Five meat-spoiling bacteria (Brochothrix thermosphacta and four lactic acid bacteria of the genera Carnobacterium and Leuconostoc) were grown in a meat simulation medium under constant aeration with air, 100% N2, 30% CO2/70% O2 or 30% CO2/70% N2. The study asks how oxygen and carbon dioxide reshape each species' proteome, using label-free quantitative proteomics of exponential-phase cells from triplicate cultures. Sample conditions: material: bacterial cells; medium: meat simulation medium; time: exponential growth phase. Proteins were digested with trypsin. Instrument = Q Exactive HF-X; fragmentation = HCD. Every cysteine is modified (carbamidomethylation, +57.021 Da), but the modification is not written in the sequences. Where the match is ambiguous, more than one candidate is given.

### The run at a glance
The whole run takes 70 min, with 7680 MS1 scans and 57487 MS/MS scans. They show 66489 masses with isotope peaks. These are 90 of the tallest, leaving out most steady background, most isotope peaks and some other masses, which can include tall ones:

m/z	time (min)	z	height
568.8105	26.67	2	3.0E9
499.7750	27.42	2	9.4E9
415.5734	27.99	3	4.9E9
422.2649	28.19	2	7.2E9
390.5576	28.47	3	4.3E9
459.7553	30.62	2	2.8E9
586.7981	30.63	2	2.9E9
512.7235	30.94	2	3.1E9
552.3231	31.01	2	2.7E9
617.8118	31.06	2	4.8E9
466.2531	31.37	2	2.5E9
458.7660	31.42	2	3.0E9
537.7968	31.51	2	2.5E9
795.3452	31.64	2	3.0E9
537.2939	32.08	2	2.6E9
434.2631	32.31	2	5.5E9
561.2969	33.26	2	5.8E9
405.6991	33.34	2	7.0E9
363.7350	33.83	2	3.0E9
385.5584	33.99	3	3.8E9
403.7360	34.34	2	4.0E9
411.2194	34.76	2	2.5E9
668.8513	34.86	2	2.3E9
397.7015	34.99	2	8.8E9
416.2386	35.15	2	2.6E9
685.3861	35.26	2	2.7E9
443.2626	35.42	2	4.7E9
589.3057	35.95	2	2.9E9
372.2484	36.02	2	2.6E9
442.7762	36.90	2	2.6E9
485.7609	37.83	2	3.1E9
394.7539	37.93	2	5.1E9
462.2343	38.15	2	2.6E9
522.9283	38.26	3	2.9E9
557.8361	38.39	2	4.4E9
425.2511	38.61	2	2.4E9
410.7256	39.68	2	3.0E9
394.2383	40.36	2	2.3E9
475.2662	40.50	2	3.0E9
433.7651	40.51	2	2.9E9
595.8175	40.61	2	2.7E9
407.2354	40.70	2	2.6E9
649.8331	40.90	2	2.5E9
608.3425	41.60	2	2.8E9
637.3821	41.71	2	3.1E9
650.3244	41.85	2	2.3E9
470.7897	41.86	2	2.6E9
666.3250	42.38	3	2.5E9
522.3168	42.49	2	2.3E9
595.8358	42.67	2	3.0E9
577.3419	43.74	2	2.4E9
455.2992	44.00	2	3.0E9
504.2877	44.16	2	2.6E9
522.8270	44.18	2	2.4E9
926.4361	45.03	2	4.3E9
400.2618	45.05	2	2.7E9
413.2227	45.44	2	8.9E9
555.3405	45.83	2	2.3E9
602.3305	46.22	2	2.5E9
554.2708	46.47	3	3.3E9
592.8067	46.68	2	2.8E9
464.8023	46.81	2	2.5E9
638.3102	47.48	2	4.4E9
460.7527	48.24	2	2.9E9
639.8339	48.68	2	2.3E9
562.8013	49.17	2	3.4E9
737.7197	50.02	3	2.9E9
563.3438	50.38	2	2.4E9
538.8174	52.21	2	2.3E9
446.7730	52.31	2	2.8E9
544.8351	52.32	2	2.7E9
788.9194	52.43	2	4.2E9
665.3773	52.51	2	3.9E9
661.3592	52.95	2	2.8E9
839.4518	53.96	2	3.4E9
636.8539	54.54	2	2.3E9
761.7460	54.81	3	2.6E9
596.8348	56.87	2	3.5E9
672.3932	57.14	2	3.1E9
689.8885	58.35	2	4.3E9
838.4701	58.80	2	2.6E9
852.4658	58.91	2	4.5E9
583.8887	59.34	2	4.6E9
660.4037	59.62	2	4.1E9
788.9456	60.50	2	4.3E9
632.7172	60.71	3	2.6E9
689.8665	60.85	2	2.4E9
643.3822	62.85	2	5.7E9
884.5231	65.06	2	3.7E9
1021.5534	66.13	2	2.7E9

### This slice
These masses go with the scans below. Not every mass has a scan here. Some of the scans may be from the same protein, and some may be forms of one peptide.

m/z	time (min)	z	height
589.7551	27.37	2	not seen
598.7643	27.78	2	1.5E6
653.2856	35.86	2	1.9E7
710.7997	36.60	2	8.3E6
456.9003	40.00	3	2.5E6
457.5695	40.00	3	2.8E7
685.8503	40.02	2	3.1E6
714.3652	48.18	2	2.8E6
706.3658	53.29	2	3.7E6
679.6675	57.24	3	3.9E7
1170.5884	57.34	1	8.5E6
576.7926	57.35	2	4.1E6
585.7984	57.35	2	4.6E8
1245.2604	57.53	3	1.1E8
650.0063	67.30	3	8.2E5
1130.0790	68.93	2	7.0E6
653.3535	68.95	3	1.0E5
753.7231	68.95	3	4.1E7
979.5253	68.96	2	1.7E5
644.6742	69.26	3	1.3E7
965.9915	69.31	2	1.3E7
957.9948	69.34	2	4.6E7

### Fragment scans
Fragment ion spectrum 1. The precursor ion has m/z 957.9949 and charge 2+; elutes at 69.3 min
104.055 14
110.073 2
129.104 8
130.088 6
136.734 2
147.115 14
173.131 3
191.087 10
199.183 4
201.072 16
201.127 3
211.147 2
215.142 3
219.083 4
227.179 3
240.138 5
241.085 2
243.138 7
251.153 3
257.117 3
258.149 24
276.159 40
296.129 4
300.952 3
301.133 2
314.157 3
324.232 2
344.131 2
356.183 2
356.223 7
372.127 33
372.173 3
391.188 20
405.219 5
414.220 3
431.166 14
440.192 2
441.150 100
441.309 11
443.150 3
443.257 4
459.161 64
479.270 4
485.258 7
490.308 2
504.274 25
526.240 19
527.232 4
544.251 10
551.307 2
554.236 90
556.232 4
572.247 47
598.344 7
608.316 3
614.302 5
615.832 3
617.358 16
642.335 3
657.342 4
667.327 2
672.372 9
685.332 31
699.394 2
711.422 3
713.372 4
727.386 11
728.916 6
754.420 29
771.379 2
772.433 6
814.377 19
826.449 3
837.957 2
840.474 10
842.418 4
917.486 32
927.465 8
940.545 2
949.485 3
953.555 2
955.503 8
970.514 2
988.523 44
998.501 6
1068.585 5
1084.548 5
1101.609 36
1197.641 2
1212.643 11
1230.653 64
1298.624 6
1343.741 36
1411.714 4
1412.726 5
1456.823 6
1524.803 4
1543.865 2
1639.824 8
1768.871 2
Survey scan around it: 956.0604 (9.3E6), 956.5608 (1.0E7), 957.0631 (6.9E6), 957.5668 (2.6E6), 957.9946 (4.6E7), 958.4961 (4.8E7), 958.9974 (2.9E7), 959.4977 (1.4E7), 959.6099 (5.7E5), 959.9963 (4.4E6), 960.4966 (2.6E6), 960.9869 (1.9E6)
Proposed sequence: [Gln->pyro-Glu]-QEMSLIELAYHILDEK (very strong, 99%)
From: Probable DNA-directed RNA polymerase subunit delta (rpoE, A0A1D2LST6)
Fragment annotation: 147.115: y1 | 276.159: y2 | 391.188: y3 | 504.274: y4 | 617.358: y5 | 754.420: y6 | 917.486: y7 | 988.523: y8 | 1101.609: y9 | 551.307: y9^2+ | 1230.653: y10 | 615.832: y10^2+ | 1343.741: y11 | 672.372: y11^2+ | 1456.823: y12 | 728.916: y12^2+ | 1543.865: y13 | 772.433: y13^2+ | 837.957: y14^2+ | 241.085: b2 | 372.127: b3 | 459.161: b4 | 572.247: b5 | 685.332: b6 | 814.377: b7 | 927.465: b8 | 998.501: b9 | 1298.624: b11 | 1411.714: b12 | 1524.803: b13 | 1639.824: b14 | 1768.871: b15 | 129.104: y1-18 | 130.088: y1-17 | 258.149: y2-18 | 970.514: y8-18 | 1212.643: y10-18 | 441.150: b4-18 | 554.236: b5-18 | 667.327: b6-18 | 344.131: a3 | 431.166: a4 | 544.251: a5 | 949.485: precursor-17^2+ | 173.131: int. SL-28 | 191.087: int. MS-28 | 199.183: int. LI-28 | 201.072: int. MS-18 | 201.127: int. SL | 215.142: int. IE-28 | 219.083: int. MS | 227.179: int. LI | 243.138: int. IE | 251.153: int. HI | 301.133: int. YH | 356.223: int. LIE | 372.173: int. AYH | 414.220: int. YHI | 443.257: int. SLIE | 479.270: int. HILD | 485.258: int. LAYH | 104.055: M immonium | 110.073: H immonium | 1412.726: b12 isotope

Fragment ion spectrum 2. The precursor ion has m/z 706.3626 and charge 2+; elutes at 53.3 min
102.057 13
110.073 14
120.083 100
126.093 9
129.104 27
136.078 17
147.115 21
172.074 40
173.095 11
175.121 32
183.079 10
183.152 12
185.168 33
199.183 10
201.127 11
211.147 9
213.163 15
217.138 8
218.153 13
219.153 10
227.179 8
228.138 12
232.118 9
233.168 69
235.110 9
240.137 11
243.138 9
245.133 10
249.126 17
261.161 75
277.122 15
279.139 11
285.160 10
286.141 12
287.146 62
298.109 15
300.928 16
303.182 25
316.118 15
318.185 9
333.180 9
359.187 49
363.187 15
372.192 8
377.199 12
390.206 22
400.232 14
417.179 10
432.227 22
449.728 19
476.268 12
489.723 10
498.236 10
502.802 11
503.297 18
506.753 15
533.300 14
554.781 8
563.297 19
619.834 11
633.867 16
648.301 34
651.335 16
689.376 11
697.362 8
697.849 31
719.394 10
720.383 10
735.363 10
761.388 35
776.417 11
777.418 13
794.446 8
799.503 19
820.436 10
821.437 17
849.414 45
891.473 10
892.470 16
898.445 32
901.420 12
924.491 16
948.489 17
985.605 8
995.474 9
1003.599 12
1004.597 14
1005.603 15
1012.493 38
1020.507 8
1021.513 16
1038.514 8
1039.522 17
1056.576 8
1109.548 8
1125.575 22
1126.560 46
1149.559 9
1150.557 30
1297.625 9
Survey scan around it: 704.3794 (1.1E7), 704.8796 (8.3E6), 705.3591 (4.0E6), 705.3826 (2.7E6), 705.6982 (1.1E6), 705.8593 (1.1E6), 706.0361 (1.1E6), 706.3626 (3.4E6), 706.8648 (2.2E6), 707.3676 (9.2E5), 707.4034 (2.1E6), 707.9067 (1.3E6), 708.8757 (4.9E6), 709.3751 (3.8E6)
Proposed sequence: [Acetyl]-MILNHLTDEQR (very strong, 99%)
From: Probable DNA-directed RNA polymerase subunit delta (rpoE, A0A1D2LST6)
Fragment annotation: 175.121: y1 | 303.182: y2 | 432.227: y3 | 648.301: y5 | 761.388: y6 | 898.445: y7 | 449.728: y7^2+ | 1012.493: y8 | 506.753: y8^2+ | 1125.575: y9 | 563.297: y9^2+ | 619.834: y10^2+ | 287.146: b2 | 400.232: b3 | 651.335: b5 | 1109.548: b9 | 372.192: y6-18^2+ | 995.474: y8-17 | 498.236: y8-17^2+ | 554.781: y9-17^2+ | 697.362: precursor-18^2+ | 697.849: precursor-17^2+ | 102.057: E immonium | 110.073: H immonium
Likely interfering peptide: LFEEATWSIDAK (2+), giving 147.115: y1 | 218.153: y2 | 261.161: b2 | 333.180: y3 | 390.206: b3 | 533.300: y5 | 820.436: y7 | 891.473: y8 | 1020.507: y9 | 1149.559: y10

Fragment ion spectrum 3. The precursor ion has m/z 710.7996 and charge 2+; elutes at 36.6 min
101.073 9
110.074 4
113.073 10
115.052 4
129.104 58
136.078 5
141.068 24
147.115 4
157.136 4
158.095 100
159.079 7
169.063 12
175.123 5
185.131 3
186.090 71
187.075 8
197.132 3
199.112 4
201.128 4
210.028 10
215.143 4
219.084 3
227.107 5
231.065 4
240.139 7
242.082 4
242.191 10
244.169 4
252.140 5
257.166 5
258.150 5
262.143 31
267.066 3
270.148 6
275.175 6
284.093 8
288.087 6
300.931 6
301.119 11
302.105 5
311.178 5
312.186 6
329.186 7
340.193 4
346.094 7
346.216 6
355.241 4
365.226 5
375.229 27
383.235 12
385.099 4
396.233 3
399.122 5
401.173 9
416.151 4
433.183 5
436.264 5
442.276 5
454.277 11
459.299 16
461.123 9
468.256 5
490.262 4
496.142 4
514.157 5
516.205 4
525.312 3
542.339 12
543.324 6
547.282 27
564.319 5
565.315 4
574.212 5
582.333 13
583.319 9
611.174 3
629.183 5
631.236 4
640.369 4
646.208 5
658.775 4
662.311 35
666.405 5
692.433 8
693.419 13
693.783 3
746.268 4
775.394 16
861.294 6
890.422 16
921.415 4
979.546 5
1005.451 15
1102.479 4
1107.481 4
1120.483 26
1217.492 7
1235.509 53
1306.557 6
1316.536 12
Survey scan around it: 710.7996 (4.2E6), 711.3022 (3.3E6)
Proposed sequence: NADDDDIDGDLKD (very strong, 99%)
From: Probable DNA-directed RNA polymerase subunit delta (rpoE, A0A1D2LST6)
Fragment annotation: 262.143: y2 | 375.229: y3 | 490.262: y4 | 547.282: y5 | 662.311: y6 | 775.394: y7 | 890.422: y8 | 1005.451: y9 | 1120.483: y10 | 1235.509: y11 | 1306.557: y12 | 186.090: b2 | 301.119: b3 | 416.151: b4 | 646.208: b6 | 1102.479: y10-18 | 1217.492: y11-18 | 169.063: b2-17 | 284.093: b3-17 | 399.122: b4-17 | 629.183: b6-17 | 158.095: a2 | 159.079: int. AD-28 | 187.075: int. AD | 231.065: int. DD | 242.191: int. LK | 288.087: int. DGD | 302.105: int. ADD | 346.094: int. DDD | 401.173: int. DIDG | 461.123: int. DDDD

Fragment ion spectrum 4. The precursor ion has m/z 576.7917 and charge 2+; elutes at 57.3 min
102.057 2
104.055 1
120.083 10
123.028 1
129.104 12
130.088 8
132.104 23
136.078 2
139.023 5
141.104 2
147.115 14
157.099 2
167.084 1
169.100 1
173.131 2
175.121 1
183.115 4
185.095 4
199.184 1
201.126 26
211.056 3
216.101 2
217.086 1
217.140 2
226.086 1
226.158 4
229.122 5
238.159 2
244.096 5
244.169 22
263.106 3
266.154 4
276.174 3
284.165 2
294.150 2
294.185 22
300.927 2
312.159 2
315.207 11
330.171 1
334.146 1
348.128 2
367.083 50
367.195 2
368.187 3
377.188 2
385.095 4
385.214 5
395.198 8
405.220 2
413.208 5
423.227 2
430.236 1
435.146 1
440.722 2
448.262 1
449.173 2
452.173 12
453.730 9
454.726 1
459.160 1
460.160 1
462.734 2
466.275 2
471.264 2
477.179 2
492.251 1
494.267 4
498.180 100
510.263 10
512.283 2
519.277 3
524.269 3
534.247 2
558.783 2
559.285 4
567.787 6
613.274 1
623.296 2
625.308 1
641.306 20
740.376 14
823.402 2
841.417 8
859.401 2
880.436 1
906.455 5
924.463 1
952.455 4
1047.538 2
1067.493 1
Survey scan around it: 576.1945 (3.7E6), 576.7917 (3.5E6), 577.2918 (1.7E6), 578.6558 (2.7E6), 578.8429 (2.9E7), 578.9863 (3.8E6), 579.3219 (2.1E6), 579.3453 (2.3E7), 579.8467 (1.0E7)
Proposed sequence: DLT[Dehydrated]TVMSEFK (moderate, 80%) / DLTT[Dehydrated]VMSEFK (very weak, 10%)
Same sequence; the site is what is uncertain.
From: Probable DNA-directed RNA polymerase subunit delta (rpoE, A0A1D2LST6)
Fragment annotation (best match): 147.115: y1 | 294.185: y2 | 423.227: y3 | 510.263: y4 | 641.306: y5 | 740.376: y6 | 841.417: y7 | 924.463: y8 | 462.734: y8^2+ | 519.277: y9^2+ | 229.122: b2 | 312.159: b3 | 413.208: b4 | 512.283: b5 | 859.401: b8 | 129.104: y1-18 | 130.088: y1-17 | 276.174: y2-18 | 405.220: y3-18 | 492.251: y4-18 | 623.296: y5-18 | 906.455: y8-18 | 453.730: y8-18^2+ | 294.150: b3-18 | 395.198: b4-18 | 494.267: b5-18 | 625.308: b6-18 | 201.126: a2 | 284.165: a3 | 385.214: a4 | 567.787: precursor-18^2+ | 348.128: int. MSE | 102.057: E immonium | 104.055: M immonium | 120.083: F immonium

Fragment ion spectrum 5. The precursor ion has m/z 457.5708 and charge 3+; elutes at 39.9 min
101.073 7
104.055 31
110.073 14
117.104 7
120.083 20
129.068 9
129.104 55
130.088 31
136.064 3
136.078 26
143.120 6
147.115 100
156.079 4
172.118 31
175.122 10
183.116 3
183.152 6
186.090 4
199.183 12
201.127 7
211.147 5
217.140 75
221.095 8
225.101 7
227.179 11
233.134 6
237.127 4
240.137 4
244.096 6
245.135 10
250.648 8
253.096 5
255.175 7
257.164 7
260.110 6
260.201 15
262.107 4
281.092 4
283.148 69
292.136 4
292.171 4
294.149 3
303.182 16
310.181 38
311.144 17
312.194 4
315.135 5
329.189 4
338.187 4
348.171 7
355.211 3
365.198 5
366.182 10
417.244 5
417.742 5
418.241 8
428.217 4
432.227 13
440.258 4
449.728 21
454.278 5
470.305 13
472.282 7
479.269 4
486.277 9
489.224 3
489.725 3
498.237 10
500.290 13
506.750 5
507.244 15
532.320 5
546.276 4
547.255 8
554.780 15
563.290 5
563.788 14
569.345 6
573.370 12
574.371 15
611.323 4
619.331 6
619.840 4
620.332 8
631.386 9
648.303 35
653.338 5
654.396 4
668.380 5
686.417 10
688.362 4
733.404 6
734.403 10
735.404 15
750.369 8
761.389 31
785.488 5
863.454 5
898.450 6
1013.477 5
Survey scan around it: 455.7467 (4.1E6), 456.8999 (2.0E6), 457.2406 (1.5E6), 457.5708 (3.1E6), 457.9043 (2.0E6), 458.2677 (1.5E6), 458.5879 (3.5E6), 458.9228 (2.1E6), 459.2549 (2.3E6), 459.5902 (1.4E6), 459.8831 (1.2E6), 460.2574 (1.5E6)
Compared with scan 2, this peptide measures about 41.02 Da lighter. Shared peaks include that scan's y1, y2, y3, y5, y6, y7 and y7^2+.
Proposed sequence: MILN[Deamidated]HLTDEQR (very strong, 99%)
From: Probable DNA-directed RNA polymerase subunit delta (rpoE, A0A1D2LST6)
Fragment annotation: 175.122: y1 | 303.182: y2 | 432.227: y3 | 547.255: y4 | 648.303: y5 | 761.389: y6 | 898.450: y7 | 449.728: y7^2+ | 1013.477: y8 | 507.244: y8^2+ | 563.788: y9^2+ | 620.332: y10^2+ | 245.135: b2 | 498.237: y8-18^2+ | 554.780: y9-18^2+ | 611.323: y10-18^2+ | 217.140: a2 | 366.182: int. LN[Deamidated]H | 479.269: int. ILN[Deamidated]H | 101.073: Q immonium | 104.055: M immonium | 110.073: H immonium

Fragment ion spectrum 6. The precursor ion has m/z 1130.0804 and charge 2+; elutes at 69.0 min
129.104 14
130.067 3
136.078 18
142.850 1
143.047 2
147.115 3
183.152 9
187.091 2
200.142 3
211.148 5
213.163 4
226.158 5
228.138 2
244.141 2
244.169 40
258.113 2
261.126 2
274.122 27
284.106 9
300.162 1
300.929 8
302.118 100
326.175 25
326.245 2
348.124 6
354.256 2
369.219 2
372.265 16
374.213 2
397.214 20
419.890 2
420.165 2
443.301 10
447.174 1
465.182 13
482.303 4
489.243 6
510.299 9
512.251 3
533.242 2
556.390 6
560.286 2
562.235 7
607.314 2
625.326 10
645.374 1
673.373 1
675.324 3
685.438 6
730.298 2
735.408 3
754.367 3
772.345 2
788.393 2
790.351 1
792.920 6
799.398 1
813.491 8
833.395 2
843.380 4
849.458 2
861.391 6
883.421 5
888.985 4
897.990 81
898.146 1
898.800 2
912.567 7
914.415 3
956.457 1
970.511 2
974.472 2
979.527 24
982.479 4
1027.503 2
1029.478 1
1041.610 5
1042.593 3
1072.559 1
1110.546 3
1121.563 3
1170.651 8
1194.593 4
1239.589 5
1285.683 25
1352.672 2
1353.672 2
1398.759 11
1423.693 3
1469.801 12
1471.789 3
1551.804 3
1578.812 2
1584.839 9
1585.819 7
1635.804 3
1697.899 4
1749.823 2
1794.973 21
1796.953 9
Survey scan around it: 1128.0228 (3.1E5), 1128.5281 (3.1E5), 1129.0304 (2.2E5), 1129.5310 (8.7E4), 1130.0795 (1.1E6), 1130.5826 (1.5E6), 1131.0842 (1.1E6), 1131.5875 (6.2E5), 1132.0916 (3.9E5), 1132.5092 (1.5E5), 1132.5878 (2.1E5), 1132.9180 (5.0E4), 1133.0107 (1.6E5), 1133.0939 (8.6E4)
Proposed sequence: DWYPLDAIDEEVQELAKPK (very strong, 99%)
From: Probable DNA-directed RNA polymerase subunit delta (rpoE, A0A1D2LST6)
Fragment annotation: 147.115: y1 | 244.169: y2 | 372.265: y3 | 443.301: y4 | 556.390: y5 | 685.438: y6 | 813.491: y7 | 912.567: y8 | 1041.610: y9 | 1170.651: y10 | 1285.683: y11 | 1398.759: y12 | 1469.801: y13 | 735.408: y13^2+ | 1584.839: y14 | 792.920: y14^2+ | 1697.899: y15 | 849.458: y15^2+ | 1794.973: y16 | 897.990: y16^2+ | 979.527: y17^2+ | 1072.559: y18^2+ | 302.118: b2 | 465.182: b3 | 562.235: b4 | 675.324: b5 | 790.351: b6 | 861.391: b7 | 974.472: b8 | 129.104: y1-18 | 226.158: y2-18 | 354.256: y3-18 | 888.985: y16-18^2+ | 970.511: y17-18^2+ | 284.106: b2-18 | 447.174: b3-18 | 772.345: b6-18 | 843.380: b7-18 | 956.457: b8-18 | 274.122: a2 | 833.395: a7 | 1121.563: precursor-17^2+ | 183.152: int. PL-28 | 200.142: int. AK | 211.148: int. PL | 228.138: int. VQ | 258.113: int. QE | 261.126: int. YP | 300.162: int. LDA | 326.175: int. PLD | 374.213: int. YPL | 397.214: int. PLDA | 489.243: int. YPLD | 510.299: int. PLDAI | 625.326: int. PLDAID | 136.078: Y immonium

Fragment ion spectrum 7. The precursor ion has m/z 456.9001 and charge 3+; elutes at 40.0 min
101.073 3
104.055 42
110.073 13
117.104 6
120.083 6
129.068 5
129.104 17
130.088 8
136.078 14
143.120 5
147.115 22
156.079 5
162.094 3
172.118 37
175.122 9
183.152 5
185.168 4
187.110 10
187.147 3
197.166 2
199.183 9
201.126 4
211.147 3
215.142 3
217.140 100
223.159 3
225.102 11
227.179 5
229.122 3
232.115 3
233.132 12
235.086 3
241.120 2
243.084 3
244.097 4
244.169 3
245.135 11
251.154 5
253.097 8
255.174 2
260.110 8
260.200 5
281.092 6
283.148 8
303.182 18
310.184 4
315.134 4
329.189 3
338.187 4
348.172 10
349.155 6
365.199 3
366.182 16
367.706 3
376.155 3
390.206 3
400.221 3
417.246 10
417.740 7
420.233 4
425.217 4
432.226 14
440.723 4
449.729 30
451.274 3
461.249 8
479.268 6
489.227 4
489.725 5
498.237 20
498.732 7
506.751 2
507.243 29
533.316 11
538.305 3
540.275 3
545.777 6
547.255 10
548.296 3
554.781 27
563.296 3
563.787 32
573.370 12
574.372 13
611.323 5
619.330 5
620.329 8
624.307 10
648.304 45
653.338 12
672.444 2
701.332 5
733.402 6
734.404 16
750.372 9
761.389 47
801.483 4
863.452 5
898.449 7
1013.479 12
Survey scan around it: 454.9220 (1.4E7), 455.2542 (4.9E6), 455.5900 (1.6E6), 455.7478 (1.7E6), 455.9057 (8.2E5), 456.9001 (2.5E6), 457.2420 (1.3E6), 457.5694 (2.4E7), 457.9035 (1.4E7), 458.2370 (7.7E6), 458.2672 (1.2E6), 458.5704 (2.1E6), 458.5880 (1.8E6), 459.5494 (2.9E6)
Proposed sequence: unidentified

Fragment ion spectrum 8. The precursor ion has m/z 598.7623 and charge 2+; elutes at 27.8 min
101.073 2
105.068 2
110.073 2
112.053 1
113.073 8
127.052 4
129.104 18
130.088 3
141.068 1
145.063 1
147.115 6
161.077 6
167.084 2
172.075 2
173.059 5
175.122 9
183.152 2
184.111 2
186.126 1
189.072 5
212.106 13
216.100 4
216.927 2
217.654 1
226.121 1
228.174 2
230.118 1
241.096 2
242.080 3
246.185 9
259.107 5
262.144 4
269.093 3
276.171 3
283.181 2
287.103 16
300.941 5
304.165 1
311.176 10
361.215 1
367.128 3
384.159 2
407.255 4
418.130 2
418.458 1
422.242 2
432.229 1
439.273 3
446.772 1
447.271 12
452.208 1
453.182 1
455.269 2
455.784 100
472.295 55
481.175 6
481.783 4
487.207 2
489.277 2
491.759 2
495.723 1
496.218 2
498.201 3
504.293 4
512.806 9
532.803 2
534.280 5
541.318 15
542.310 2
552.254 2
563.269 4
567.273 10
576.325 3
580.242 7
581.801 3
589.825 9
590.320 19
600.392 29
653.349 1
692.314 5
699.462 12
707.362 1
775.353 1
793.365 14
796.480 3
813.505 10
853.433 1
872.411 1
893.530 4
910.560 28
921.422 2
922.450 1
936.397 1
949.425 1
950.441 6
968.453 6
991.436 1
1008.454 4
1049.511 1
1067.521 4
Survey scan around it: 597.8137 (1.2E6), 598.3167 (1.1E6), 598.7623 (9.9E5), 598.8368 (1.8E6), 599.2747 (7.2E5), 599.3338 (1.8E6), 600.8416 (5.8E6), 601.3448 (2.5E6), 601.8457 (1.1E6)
Proposed sequence: GMSQTEMQER (strong, 90%)
From: Probable DNA-directed RNA polymerase subunit delta (rpoE, A0A1D2LST6)
Fragment annotation: 175.122: y1 | 304.165: y2 | 432.229: y3 | 563.269: y4 | 692.314: y5 | 793.365: y6 | 921.422: y7 | 1008.454: y8 | 189.072: b2 | 775.353: y6-18 | 452.208: y7-18^2+ | 991.436: y8-17 | 495.723: y8-18^2+ | 496.218: y8-17^2+ | 487.207: b5-18 | 161.077: a2 | 101.073: Q immonium

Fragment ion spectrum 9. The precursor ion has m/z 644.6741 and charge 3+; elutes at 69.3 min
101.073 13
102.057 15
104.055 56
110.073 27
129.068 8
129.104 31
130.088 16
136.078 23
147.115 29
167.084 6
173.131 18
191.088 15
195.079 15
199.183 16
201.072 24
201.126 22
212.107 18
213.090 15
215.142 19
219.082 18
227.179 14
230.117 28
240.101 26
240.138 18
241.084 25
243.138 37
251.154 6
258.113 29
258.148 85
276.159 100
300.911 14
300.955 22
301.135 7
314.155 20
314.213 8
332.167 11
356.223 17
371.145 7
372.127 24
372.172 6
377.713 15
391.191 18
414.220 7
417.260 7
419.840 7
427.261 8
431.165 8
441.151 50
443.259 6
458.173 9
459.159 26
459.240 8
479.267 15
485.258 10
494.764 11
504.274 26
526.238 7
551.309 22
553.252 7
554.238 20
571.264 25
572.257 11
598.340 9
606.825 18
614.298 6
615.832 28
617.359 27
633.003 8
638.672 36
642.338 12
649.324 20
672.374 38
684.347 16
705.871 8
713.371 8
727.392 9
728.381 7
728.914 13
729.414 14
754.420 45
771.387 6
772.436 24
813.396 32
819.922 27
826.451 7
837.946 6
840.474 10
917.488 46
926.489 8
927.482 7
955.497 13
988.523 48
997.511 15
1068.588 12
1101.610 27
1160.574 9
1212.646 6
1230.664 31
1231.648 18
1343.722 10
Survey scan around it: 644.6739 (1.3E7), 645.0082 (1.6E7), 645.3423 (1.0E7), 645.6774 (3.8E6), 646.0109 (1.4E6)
Relative to scan 1, this peptide measures about 17.03 Da heavier. The peaks in common include scan 1's y8, y9, y9^2+, y10, y10^2+, y11^2+, y12^2+ and y13^2+. Shifted by that mass: that scan's b2 to 258.113.
Proposed sequence: QEMSLIELAYHILDEK (very strong, 99%)
From: Probable DNA-directed RNA polymerase subunit delta (rpoE, A0A1D2LST6)
Fragment annotation: 147.115: y1 | 276.159: y2 | 391.191: y3 | 504.274: y4 | 617.359: y5 | 754.420: y6 | 377.713: y6^2+ | 917.488: y7 | 988.523: y8 | 494.764: y8^2+ | 1101.610: y9 | 551.309: y9^2+ | 1230.664: y10 | 615.832: y10^2+ | 672.374: y11^2+ | 728.914: y12^2+ | 772.436: y13^2+ | 258.113: b2 | 129.104: y1-18 | 130.088: y1-17 | 258.148: y2-18 | 1212.646: y10-18 | 606.825: y10-18^2+ | 240.101: b2-18 | 241.084: b2-17 | 371.145: b3-18 | 372.127: b3-17 | 458.173: b4-18 | 459.159: b4-17 | 571.264: b5-18 | 684.347: b6-18 | 813.396: b7-18 | 997.511: b9-18 | 1160.574: b10-18 | 649.324: b11-18^2+ | 705.871: b12-18^2+ | 819.922: b14-18^2+ | 101.073: a1 | 230.117: a2 | 638.672: precursor-18^3+ | 173.131: int. SL-28 | 191.088: int. MS-28 | 199.183: int. LI-28 | 201.072: int. MS-18 | 201.126: int. SL | 215.142: int. IE-28 | 219.082: int. MS | 227.179: int. LI | 243.138: int. IE | 251.154: int. HI | 301.135: int. YH | 314.213: int. SLI | 332.167: int. MSL | 356.223: int. LIE | 372.172: int. AYH | 414.220: int. YHI | 427.261: int. IELA | 443.259: int. SLIE | 479.267: int. HILD | 485.258: int. LAYH | 102.057: E immonium | 104.055: M immonium | 110.073: H immonium | 136.078: Y immonium | 729.414: y12^2+ isotope

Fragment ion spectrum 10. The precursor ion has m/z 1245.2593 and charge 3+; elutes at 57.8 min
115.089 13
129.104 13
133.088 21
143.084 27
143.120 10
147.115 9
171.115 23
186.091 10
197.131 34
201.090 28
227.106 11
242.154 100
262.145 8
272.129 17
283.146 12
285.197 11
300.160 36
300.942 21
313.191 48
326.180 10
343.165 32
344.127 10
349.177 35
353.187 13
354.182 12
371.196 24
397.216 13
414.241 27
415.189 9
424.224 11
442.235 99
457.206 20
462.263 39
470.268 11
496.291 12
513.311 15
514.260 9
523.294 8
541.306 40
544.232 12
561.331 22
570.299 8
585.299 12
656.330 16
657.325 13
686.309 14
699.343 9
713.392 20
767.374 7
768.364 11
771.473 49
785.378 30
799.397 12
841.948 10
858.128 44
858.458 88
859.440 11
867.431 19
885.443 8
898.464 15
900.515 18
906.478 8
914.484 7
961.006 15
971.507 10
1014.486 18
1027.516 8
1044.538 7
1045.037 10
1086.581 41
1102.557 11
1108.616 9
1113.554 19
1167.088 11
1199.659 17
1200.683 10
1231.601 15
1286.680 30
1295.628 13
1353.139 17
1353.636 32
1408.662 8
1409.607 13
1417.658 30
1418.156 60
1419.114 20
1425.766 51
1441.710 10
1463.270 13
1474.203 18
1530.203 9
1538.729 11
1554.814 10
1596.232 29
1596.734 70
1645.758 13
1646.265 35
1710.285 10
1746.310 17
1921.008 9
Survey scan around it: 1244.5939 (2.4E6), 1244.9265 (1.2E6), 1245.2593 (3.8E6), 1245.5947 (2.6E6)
Proposed sequence: AAVAEVDEIEDEEEDFEEKEPELGEEPIVLSDK picked at isotope +2 (very strong, 99%)
From: Probable DNA-directed RNA polymerase subunit delta (rpoE, A0A1D2LST6)
Fragment annotation: 147.115: y1 | 262.145: y2 | 349.177: y3 | 462.263: y4 | 561.331: y5 | 771.473: y7 | 900.515: y8 | 1086.581: y10 | 1199.659: y11 | 1425.766: y13 | 713.392: y13^2+ | 1554.814: y14 | 841.948: y15^2+ | 906.478: y16^2+ | 1044.538: y18^2+ | 1295.628: y22^2+ | 1353.139: y23^2+ | 1417.658: y24^2+ | 1474.203: y25^2+ | 1538.729: y26^2+ | 1596.232: y27^2+ | 1645.758: y28^2+ | 1710.285: y29^2+ | 143.084: b2 | 242.154: b3 | 313.191: b4 | 442.235: b5 | 541.306: b6 | 656.330: b7 | 785.378: b8 | 898.464: b9 | 1027.516: b10 | 129.104: y1-18 | 1408.662: y24-18^2+ | 1530.203: y26-17^2+ | 424.224: b5-18 | 523.294: b6-18 | 767.374: b8-18 | 115.089: a2 | 285.197: a4 | 414.241: a5 | 513.311: a6 | 143.120: int. AV-28 | 171.115: int. AV | 201.090: int. AE | 227.106: int. EP | 300.160: int. VAE | 371.196: int. AVAE | 397.216: int. PELG | 415.189: int. AEVD | 1045.037: y18^2+ isotope | 1353.636: y23^2+ isotope | 1418.156: y24^2+ isotope | 1596.734: y27^2+ isotope | 1646.265: y28^2+ isotope

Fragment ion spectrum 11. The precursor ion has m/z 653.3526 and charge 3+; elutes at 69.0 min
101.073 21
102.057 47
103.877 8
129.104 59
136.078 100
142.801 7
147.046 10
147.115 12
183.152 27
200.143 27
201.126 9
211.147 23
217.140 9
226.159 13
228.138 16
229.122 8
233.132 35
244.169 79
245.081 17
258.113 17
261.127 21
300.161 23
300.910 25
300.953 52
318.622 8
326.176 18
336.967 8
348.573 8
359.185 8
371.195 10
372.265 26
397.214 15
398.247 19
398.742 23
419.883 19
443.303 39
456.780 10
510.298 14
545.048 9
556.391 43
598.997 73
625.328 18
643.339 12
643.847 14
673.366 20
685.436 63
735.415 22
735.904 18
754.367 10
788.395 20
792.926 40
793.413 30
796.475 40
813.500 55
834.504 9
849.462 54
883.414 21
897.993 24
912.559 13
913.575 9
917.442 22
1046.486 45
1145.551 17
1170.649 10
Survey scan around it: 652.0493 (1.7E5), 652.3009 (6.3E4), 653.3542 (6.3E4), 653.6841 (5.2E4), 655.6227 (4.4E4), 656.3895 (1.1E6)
Against scan 6, this peptide measures about 301.11 Da lighter. The two peak together, so the shorter may have broken off the longer in the ion source. The peaks in common include scan 6's y6, y7, y8, y10, y13^2+, y14^2+, y15^2+ and y16^2+. Moved by the same mass: scan 6's b4 to 261.127 (b2 here), b8 to 673.366 (b6 here).
Proposed sequence: YPLDAIDEEVQELAKPK (very strong, 99%)
From: Probable DNA-directed RNA polymerase subunit delta (rpoE, A0A1D2LST6)
Fragment annotation: 147.115: y1 | 244.169: y2 | 372.265: y3 | 443.303: y4 | 556.391: y5 | 685.436: y6 | 813.500: y7 | 912.559: y8 | 456.780: y8^2+ | 1170.649: y10 | 643.339: y11^2+ | 735.415: y13^2+ | 792.926: y14^2+ | 849.462: y15^2+ | 897.993: y16^2+ | 598.997: y16^3+ | 261.127: b2 | 673.366: b6 | 788.395: b7 | 917.442: b8 | 1046.486: b9 | 1145.551: b10 | 129.104: y1-18 | 226.159: y2-18 | 796.475: y7-17 | 398.247: y7-18^2+ | 398.742: y7-17^2+ | 233.132: a2 | 183.152: int. PL-28 | 200.143: int. AK | 201.126: int. LD-28 | 211.147: int. PL | 228.138: int. VQ | 229.122: int. LD | 245.081: int. DE | 258.113: int. QE | 300.161: int. LDA | 326.176: int. PLD | 371.195: int. QEL | 397.214: int. PLDA | 510.298: int. PLDAI | 625.328: int. PLDAID | 101.073: Q immonium | 102.057: E immonium | 136.078: Y immonium

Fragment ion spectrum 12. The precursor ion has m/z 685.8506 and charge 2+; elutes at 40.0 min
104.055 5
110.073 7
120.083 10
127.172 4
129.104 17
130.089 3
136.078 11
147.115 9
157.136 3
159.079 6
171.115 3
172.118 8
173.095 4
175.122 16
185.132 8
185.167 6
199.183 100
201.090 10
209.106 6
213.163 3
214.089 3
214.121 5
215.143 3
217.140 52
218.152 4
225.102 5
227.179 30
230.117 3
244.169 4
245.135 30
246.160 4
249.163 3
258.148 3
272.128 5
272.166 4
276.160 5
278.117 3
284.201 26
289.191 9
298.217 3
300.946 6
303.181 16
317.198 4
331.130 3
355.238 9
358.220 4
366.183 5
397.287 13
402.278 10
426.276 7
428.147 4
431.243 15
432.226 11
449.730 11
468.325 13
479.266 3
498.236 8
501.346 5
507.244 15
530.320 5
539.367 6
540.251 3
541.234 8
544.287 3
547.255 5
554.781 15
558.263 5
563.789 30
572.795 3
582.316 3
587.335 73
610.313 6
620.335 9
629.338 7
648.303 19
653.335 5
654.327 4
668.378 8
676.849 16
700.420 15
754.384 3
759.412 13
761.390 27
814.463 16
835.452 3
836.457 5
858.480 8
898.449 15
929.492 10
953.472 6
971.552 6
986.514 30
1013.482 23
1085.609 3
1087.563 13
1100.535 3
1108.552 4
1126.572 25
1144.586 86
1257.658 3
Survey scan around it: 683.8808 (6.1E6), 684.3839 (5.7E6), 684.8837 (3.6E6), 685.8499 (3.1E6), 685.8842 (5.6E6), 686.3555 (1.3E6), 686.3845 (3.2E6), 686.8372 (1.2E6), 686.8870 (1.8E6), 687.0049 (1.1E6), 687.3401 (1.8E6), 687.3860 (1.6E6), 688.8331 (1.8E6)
Same neutral mass as scan 5, in a different charge state and at about the same time. Shared peaks include that scan's y5, y6, y7, y7^2+, y8, y8^2+, y9^2+ and y10^2+.
Proposed sequence: MILN[Deamidated]HLTDEQR (very strong, 99%)
From: Probable DNA-directed RNA polymerase subunit delta (rpoE, A0A1D2LST6)
Fragment annotation: 175.122: y1 | 303.181: y2 | 432.226: y3 | 547.255: y4 | 648.303: y5 | 761.390: y6 | 898.449: y7 | 449.730: y7^2+ | 1013.482: y8 | 507.244: y8^2+ | 1126.572: y9 | 563.789: y9^2+ | 620.335: y10^2+ | 245.135: b2 | 358.220: b3 | 610.313: b5 | 498.236: y8-18^2+ | 1108.552: y9-18 | 554.781: y9-18^2+ | 217.140: a2 | 582.316: a5 | 676.849: precursor-18^2+ | 366.183: int. LN[Deamidated]H | 479.266: int. ILN[Deamidated]H | 104.055: M immonium | 110.073: H immonium

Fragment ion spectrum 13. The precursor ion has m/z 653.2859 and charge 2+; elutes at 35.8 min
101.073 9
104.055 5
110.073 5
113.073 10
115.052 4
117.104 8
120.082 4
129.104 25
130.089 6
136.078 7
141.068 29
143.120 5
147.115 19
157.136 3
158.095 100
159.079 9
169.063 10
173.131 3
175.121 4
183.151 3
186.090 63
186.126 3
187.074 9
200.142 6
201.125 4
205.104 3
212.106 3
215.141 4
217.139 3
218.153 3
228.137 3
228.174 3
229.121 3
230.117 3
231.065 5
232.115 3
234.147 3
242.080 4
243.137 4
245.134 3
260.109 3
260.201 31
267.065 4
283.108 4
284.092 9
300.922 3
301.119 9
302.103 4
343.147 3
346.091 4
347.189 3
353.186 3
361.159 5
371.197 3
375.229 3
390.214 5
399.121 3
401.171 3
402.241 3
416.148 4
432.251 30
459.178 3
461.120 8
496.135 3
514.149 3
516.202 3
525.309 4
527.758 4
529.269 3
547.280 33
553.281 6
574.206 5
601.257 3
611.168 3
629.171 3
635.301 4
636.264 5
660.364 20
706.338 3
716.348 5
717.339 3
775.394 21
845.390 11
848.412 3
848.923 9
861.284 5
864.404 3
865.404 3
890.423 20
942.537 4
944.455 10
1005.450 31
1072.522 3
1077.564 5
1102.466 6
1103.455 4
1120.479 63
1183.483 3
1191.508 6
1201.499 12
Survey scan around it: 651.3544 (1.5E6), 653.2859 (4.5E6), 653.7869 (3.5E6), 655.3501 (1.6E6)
Against scan 3, the neutral mass is about 115.03 Da lighter. Shared peaks include that scan's b2, b3 and b4. Shifted by that mass: scan 3's y2 to 147.115 (y1 here), y3 to 260.201 (y2 here), y4 to 375.229 (y3 here), y5 to 432.251 (y4 here), y6 to 547.280 (y5 here).
Proposed sequence: NADDDDIDGDLK (very strong, 99%)
From: Probable DNA-directed RNA polymerase subunit delta (rpoE, A0A1D2LST6)
Fragment annotation: 147.115: y1 | 260.201: y2 | 375.229: y3 | 432.251: y4 | 547.280: y5 | 660.364: y6 | 775.394: y7 | 890.423: y8 | 1005.450: y9 | 1120.479: y10 | 1191.508: y11 | 186.090: b2 | 301.119: b3 | 416.148: b4 | 129.104: y1-18 | 130.089: y1-17 | 529.269: y5-18 | 1102.466: y10-18 | 1103.455: y10-17 | 169.063: b2-17 | 283.108: b3-18 | 284.092: b3-17 | 399.121: b4-17 | 514.149: b5-17 | 629.171: b6-17 | 158.095: a2 | 159.079: int. AD-28 | 187.074: int. AD | 201.125: int. DI-28 | 229.121: int. DI | 231.065: int. DD | 302.103: int. ADD | 346.091: int. DDD | 401.171: int. DIDG | 459.178: int. DDDI | 461.120: int. DDDD

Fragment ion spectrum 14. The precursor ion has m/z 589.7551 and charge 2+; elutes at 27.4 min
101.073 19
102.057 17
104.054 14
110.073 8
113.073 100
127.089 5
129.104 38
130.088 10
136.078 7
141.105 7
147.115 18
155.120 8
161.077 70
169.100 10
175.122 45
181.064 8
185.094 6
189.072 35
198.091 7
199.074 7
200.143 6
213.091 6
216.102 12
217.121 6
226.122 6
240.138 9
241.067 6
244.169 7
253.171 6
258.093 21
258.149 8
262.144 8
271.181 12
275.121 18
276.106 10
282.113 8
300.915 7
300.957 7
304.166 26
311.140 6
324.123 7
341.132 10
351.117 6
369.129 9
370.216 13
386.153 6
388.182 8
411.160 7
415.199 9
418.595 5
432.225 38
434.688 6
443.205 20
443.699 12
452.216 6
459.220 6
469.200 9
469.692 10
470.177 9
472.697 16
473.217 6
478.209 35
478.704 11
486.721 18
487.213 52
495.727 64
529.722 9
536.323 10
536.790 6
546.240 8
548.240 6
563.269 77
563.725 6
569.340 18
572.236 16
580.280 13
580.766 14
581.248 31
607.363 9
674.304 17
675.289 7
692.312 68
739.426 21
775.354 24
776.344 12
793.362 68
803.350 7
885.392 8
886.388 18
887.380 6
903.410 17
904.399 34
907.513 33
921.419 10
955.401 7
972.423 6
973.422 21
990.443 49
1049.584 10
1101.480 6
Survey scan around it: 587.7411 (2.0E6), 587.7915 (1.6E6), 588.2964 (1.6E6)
Proposed sequence: GMS[Dehydrated]QTEMQER (weak, 40%) / GMSQT[Dehydrated]EMQER (weak, 40%)
Same sequence; the site is what is uncertain.
From: Probable DNA-directed RNA polymerase subunit delta (rpoE, A0A1D2LST6), if the peptide is right
Fragment annotation (best match): 175.122: y1 | 304.166: y2 | 432.225: y3 | 563.269: y4 | 692.312: y5 | 793.362: y6 | 921.419: y7 | 990.443: y8 | 495.727: y8^2+ | 189.072: b2 | 258.093: b3 | 386.153: b4 | 415.199: y3-17 | 546.240: y4-17 | 674.304: y5-18 | 675.289: y5-17 | 775.354: y6-18 | 388.182: y6-18^2+ | 903.410: y7-18 | 904.399: y7-17 | 972.423: y8-18 | 973.422: y8-17 | 486.721: y8-18^2+ | 487.213: y8-17^2+ | 369.129: b4-17 | 470.177: b5-17 | 161.077: a2 | 581.248: precursor-17^2+ | 198.091: int. S[Dehydrated]Q | 101.073: Q immonium | 102.057: E immonium | 104.054: M immonium

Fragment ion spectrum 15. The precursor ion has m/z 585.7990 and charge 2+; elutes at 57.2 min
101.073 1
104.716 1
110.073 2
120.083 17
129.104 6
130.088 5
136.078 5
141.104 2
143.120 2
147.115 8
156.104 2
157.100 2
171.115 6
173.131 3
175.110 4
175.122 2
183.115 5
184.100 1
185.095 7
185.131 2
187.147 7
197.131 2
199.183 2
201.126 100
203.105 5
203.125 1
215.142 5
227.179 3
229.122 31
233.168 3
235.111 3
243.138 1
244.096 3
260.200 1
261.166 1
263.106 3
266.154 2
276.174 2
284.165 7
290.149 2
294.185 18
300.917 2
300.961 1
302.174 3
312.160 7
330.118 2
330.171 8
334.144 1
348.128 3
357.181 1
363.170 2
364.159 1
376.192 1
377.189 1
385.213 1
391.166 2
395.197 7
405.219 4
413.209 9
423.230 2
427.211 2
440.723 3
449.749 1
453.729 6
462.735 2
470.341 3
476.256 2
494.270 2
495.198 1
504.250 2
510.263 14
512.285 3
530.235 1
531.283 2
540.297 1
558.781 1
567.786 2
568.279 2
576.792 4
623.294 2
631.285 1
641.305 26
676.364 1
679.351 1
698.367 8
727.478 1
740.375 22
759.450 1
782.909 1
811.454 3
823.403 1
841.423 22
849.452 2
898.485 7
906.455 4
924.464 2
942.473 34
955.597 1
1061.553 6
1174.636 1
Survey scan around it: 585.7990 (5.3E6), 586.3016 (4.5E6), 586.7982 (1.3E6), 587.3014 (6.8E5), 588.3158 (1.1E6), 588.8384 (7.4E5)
Proposed sequence: DLTTVMSEFK (very strong, 99%)
From: Probable DNA-directed RNA polymerase subunit delta (rpoE, A0A1D2LST6)
Fragment annotation: 147.115: y1 | 294.185: y2 | 423.230: y3 | 510.263: y4 | 641.305: y5 | 740.375: y6 | 841.423: y7 | 942.473: y8 | 229.122: b2 | 330.171: b3 | 129.104: y1-18 | 130.088: y1-17 | 276.174: y2-18 | 405.219: y3-18 | 623.294: y5-18 | 924.464: y8-18 | 462.735: y8-18^2+ | 312.160: b3-18 | 413.209: b4-18 | 201.126: a2 | 302.174: a3 | 576.792: precursor-18^2+ | 175.110: int. TT-28 | 185.095: int. TT-18 | 187.147: int. LT-28 | 197.131: int. LT-18 | 203.105: int. TT | 215.142: int. LT | 330.118: int. MSE-18 | 348.128: int. MSE | 364.159: int. SEF | 495.198: int. MSEF | 120.083: F immonium

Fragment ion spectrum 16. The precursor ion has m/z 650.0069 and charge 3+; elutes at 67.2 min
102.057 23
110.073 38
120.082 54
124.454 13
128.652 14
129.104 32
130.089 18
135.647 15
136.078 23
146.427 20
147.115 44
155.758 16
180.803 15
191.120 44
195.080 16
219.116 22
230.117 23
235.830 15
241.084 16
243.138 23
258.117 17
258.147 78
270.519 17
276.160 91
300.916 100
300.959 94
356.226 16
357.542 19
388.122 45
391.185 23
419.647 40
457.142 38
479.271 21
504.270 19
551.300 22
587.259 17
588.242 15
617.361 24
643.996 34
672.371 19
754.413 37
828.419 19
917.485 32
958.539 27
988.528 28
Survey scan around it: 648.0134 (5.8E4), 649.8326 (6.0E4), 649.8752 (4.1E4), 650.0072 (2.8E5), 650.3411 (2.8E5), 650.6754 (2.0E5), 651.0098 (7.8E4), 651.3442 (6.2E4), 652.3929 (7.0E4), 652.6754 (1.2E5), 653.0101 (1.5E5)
Relative to scan 9, this peptide measures about 16.00 Da heavier. The peaks in common include that scan's y3, y4, y5, y6, y7, y8, y9^2+ and y11^2+.
Proposed sequence: QEM[Oxidation]SLIELAYHILDEK (very strong, 99%)
From: Probable DNA-directed RNA polymerase subunit delta (rpoE, A0A1D2LST6)
Fragment annotation: 147.115: y1 | 276.160: y2 | 391.185: y3 | 504.270: y4 | 617.361: y5 | 754.413: y6 | 917.485: y7 | 988.528: y8 | 551.300: y9^2+ | 672.371: y11^2+ | 258.117: b2 | 129.104: y1-18 | 130.089: y1-17 | 258.147: y2-18 | 241.084: b2-17 | 388.122: b3-17 | 587.259: b5-18 | 588.242: b5-17 | 828.419: b14-17^2+ | 230.117: a2 | 643.996: precursor-18^3+ | 243.138: int. IE | 102.057: E immonium | 110.073: H immonium | 136.078: Y immonium

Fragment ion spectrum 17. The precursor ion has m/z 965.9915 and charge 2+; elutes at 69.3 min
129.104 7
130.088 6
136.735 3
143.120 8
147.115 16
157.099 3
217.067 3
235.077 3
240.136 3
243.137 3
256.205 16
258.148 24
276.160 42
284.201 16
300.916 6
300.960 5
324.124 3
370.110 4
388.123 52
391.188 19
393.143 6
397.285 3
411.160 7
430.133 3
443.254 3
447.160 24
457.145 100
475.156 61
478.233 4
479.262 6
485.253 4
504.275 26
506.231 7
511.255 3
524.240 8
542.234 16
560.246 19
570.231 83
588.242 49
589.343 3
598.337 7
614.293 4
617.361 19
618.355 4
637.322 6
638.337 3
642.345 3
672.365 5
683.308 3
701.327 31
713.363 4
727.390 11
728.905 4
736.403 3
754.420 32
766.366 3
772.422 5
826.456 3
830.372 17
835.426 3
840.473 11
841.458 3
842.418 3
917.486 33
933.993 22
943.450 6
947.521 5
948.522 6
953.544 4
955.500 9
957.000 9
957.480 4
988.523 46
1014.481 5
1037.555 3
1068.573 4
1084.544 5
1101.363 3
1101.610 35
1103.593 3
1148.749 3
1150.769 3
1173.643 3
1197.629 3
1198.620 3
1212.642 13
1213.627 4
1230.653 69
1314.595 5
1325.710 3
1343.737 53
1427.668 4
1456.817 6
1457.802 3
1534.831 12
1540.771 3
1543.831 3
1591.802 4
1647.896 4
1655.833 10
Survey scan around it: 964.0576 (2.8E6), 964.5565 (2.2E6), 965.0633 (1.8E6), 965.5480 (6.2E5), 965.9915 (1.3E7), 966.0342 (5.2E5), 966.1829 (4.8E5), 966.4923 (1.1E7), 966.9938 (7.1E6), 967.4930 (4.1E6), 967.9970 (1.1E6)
Relative to scan 1, the neutral mass is about 15.99 Da heavier. The peaks in common include that scan's y6, y7, y8, y9, y10, y11, y11^2+ and y12. Moved by the same mass: that scan's b3 to 388.123, b4 to 475.156, b5 to 588.242, b6 to 701.327, b7 to 830.372.
Proposed sequence: [Gln->pyro-Glu]-QEM[Oxidation]SLIELAYHILDEK (very strong, 99%)
From: Probable DNA-directed RNA polymerase subunit delta (rpoE, A0A1D2LST6)
Fragment annotation: 147.115: y1 | 276.160: y2 | 391.188: y3 | 504.275: y4 | 617.361: y5 | 754.420: y6 | 917.486: y7 | 988.523: y8 | 1101.610: y9 | 1230.653: y10 | 1343.737: y11 | 672.365: y11^2+ | 1456.817: y12 | 388.123: b3 | 475.156: b4 | 588.242: b5 | 701.327: b6 | 830.372: b7 | 943.450: b8 | 1655.833: b14 | 129.104: y1-18 | 130.088: y1-17 | 258.148: y2-18 | 736.403: y6-18 | 1212.642: y10-18 | 1213.627: y10-17 | 324.124: b3-64 | 370.110: b3-18 | 411.160: b4-64 | 457.145: b4-18 | 524.240: b5-64 | 570.231: b5-18 | 683.308: b6-18 | 447.160: a4 | 560.246: a5 | 933.993: precursor-64^2+ | 957.480: precursor-17^2+ | 217.067: int. M[Oxidation]S-18 | 235.077: int. M[Oxidation]S | 243.137: int. IE | 443.254: int. SLIE

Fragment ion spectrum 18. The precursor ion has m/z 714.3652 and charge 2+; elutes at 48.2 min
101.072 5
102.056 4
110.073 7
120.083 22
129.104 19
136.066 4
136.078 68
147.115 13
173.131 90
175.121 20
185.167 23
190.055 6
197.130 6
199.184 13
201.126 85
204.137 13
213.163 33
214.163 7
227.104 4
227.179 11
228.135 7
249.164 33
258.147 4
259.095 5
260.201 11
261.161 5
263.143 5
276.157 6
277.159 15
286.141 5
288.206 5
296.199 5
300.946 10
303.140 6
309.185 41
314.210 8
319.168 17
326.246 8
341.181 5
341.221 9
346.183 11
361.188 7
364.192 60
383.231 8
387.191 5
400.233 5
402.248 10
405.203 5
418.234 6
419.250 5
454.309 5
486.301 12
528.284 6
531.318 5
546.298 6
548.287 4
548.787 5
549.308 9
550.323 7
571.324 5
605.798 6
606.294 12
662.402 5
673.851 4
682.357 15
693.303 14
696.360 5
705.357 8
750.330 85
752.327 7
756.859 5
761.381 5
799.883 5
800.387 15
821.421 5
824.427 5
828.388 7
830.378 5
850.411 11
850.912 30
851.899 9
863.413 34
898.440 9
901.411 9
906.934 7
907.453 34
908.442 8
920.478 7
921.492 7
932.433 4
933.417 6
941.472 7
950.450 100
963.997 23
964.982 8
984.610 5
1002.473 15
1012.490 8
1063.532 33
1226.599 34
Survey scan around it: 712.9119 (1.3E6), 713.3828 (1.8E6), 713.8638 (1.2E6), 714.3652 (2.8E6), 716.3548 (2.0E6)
Compared with scan 2, this peptide measures about 16.01 Da heavier. The peaks in common include scan 2's y1, y6, y7 and y8.
Proposed sequence: [Acetyl]-M[Oxidation]ILNHLTDEQR (strong, 90%)
From: Probable DNA-directed RNA polymerase subunit delta (rpoE, A0A1D2LST6)
Fragment annotation: 175.121: y1 | 761.381: y6 | 898.440: y7 | 1012.490: y8 | 190.055: b1 | 303.140: b2 | 682.357: precursor-64^2+ | 705.357: precursor-18^2+ | 101.072: Q immonium | 102.056: E immonium | 110.073: H immonium

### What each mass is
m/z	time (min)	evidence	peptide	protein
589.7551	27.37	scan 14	GMS[Dehydrated]QTEMQER (only a guess)	rpoE, if the peptide is right
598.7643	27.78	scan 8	GMSQTEMQER	rpoE
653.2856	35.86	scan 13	NADDDDIDGDLK	rpoE
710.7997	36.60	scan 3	NADDDDIDGDLKD	rpoE
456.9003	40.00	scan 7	not assigned	-
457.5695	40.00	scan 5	MILN[Deamidated]HLTDEQR	rpoE
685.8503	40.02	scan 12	MILN[Deamidated]HLTDEQR	rpoE
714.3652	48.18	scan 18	[Acetyl]-M[Oxidation]ILNHLTDEQR	rpoE
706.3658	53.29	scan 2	[Acetyl]-MILNHLTDEQR	rpoE
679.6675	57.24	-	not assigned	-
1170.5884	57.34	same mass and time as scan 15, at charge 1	DLTTVMSEFK	rpoE
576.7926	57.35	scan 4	DLT[Dehydrated]TVMSEFK (site uncertain)	rpoE
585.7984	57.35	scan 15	DLTTVMSEFK	rpoE
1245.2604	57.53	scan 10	AAVAEVDEIEDEEEDFEEKEPELGEEPIVLSDK picked at isotope +2	rpoE
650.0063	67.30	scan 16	QEM[Oxidation]SLIELAYHILDEK	rpoE
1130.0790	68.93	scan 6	DWYPLDAIDEEVQELAKPK	rpoE
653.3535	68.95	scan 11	YPLDAIDEEVQELAKPK	rpoE
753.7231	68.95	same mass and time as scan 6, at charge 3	DWYPLDAIDEEVQELAKPK	rpoE
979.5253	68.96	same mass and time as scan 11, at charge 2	YPLDAIDEEVQELAKPK	rpoE
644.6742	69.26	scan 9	QEMSLIELAYHILDEK	rpoE
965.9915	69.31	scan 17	[Gln->pyro-Glu]-QEM[Oxidation]SLIELAYHILDEK	rpoE
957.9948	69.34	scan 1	[Gln->pyro-Glu]-QEMSLIELAYHILDEK	rpoE

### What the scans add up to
- Scans 1, 2, 3, 4, 5, 6, 8, 9, 10, 11, 12, 13, 15, 16, 17 and 18: 9 peptides of Probable DNA-directed RNA polymerase subunit delta (rpoE, A0A1D2LST6). These scans cover residues 1-27, 35-54, 80-98 and 104-149 of its 168 residues. Scan 14 may belong here too.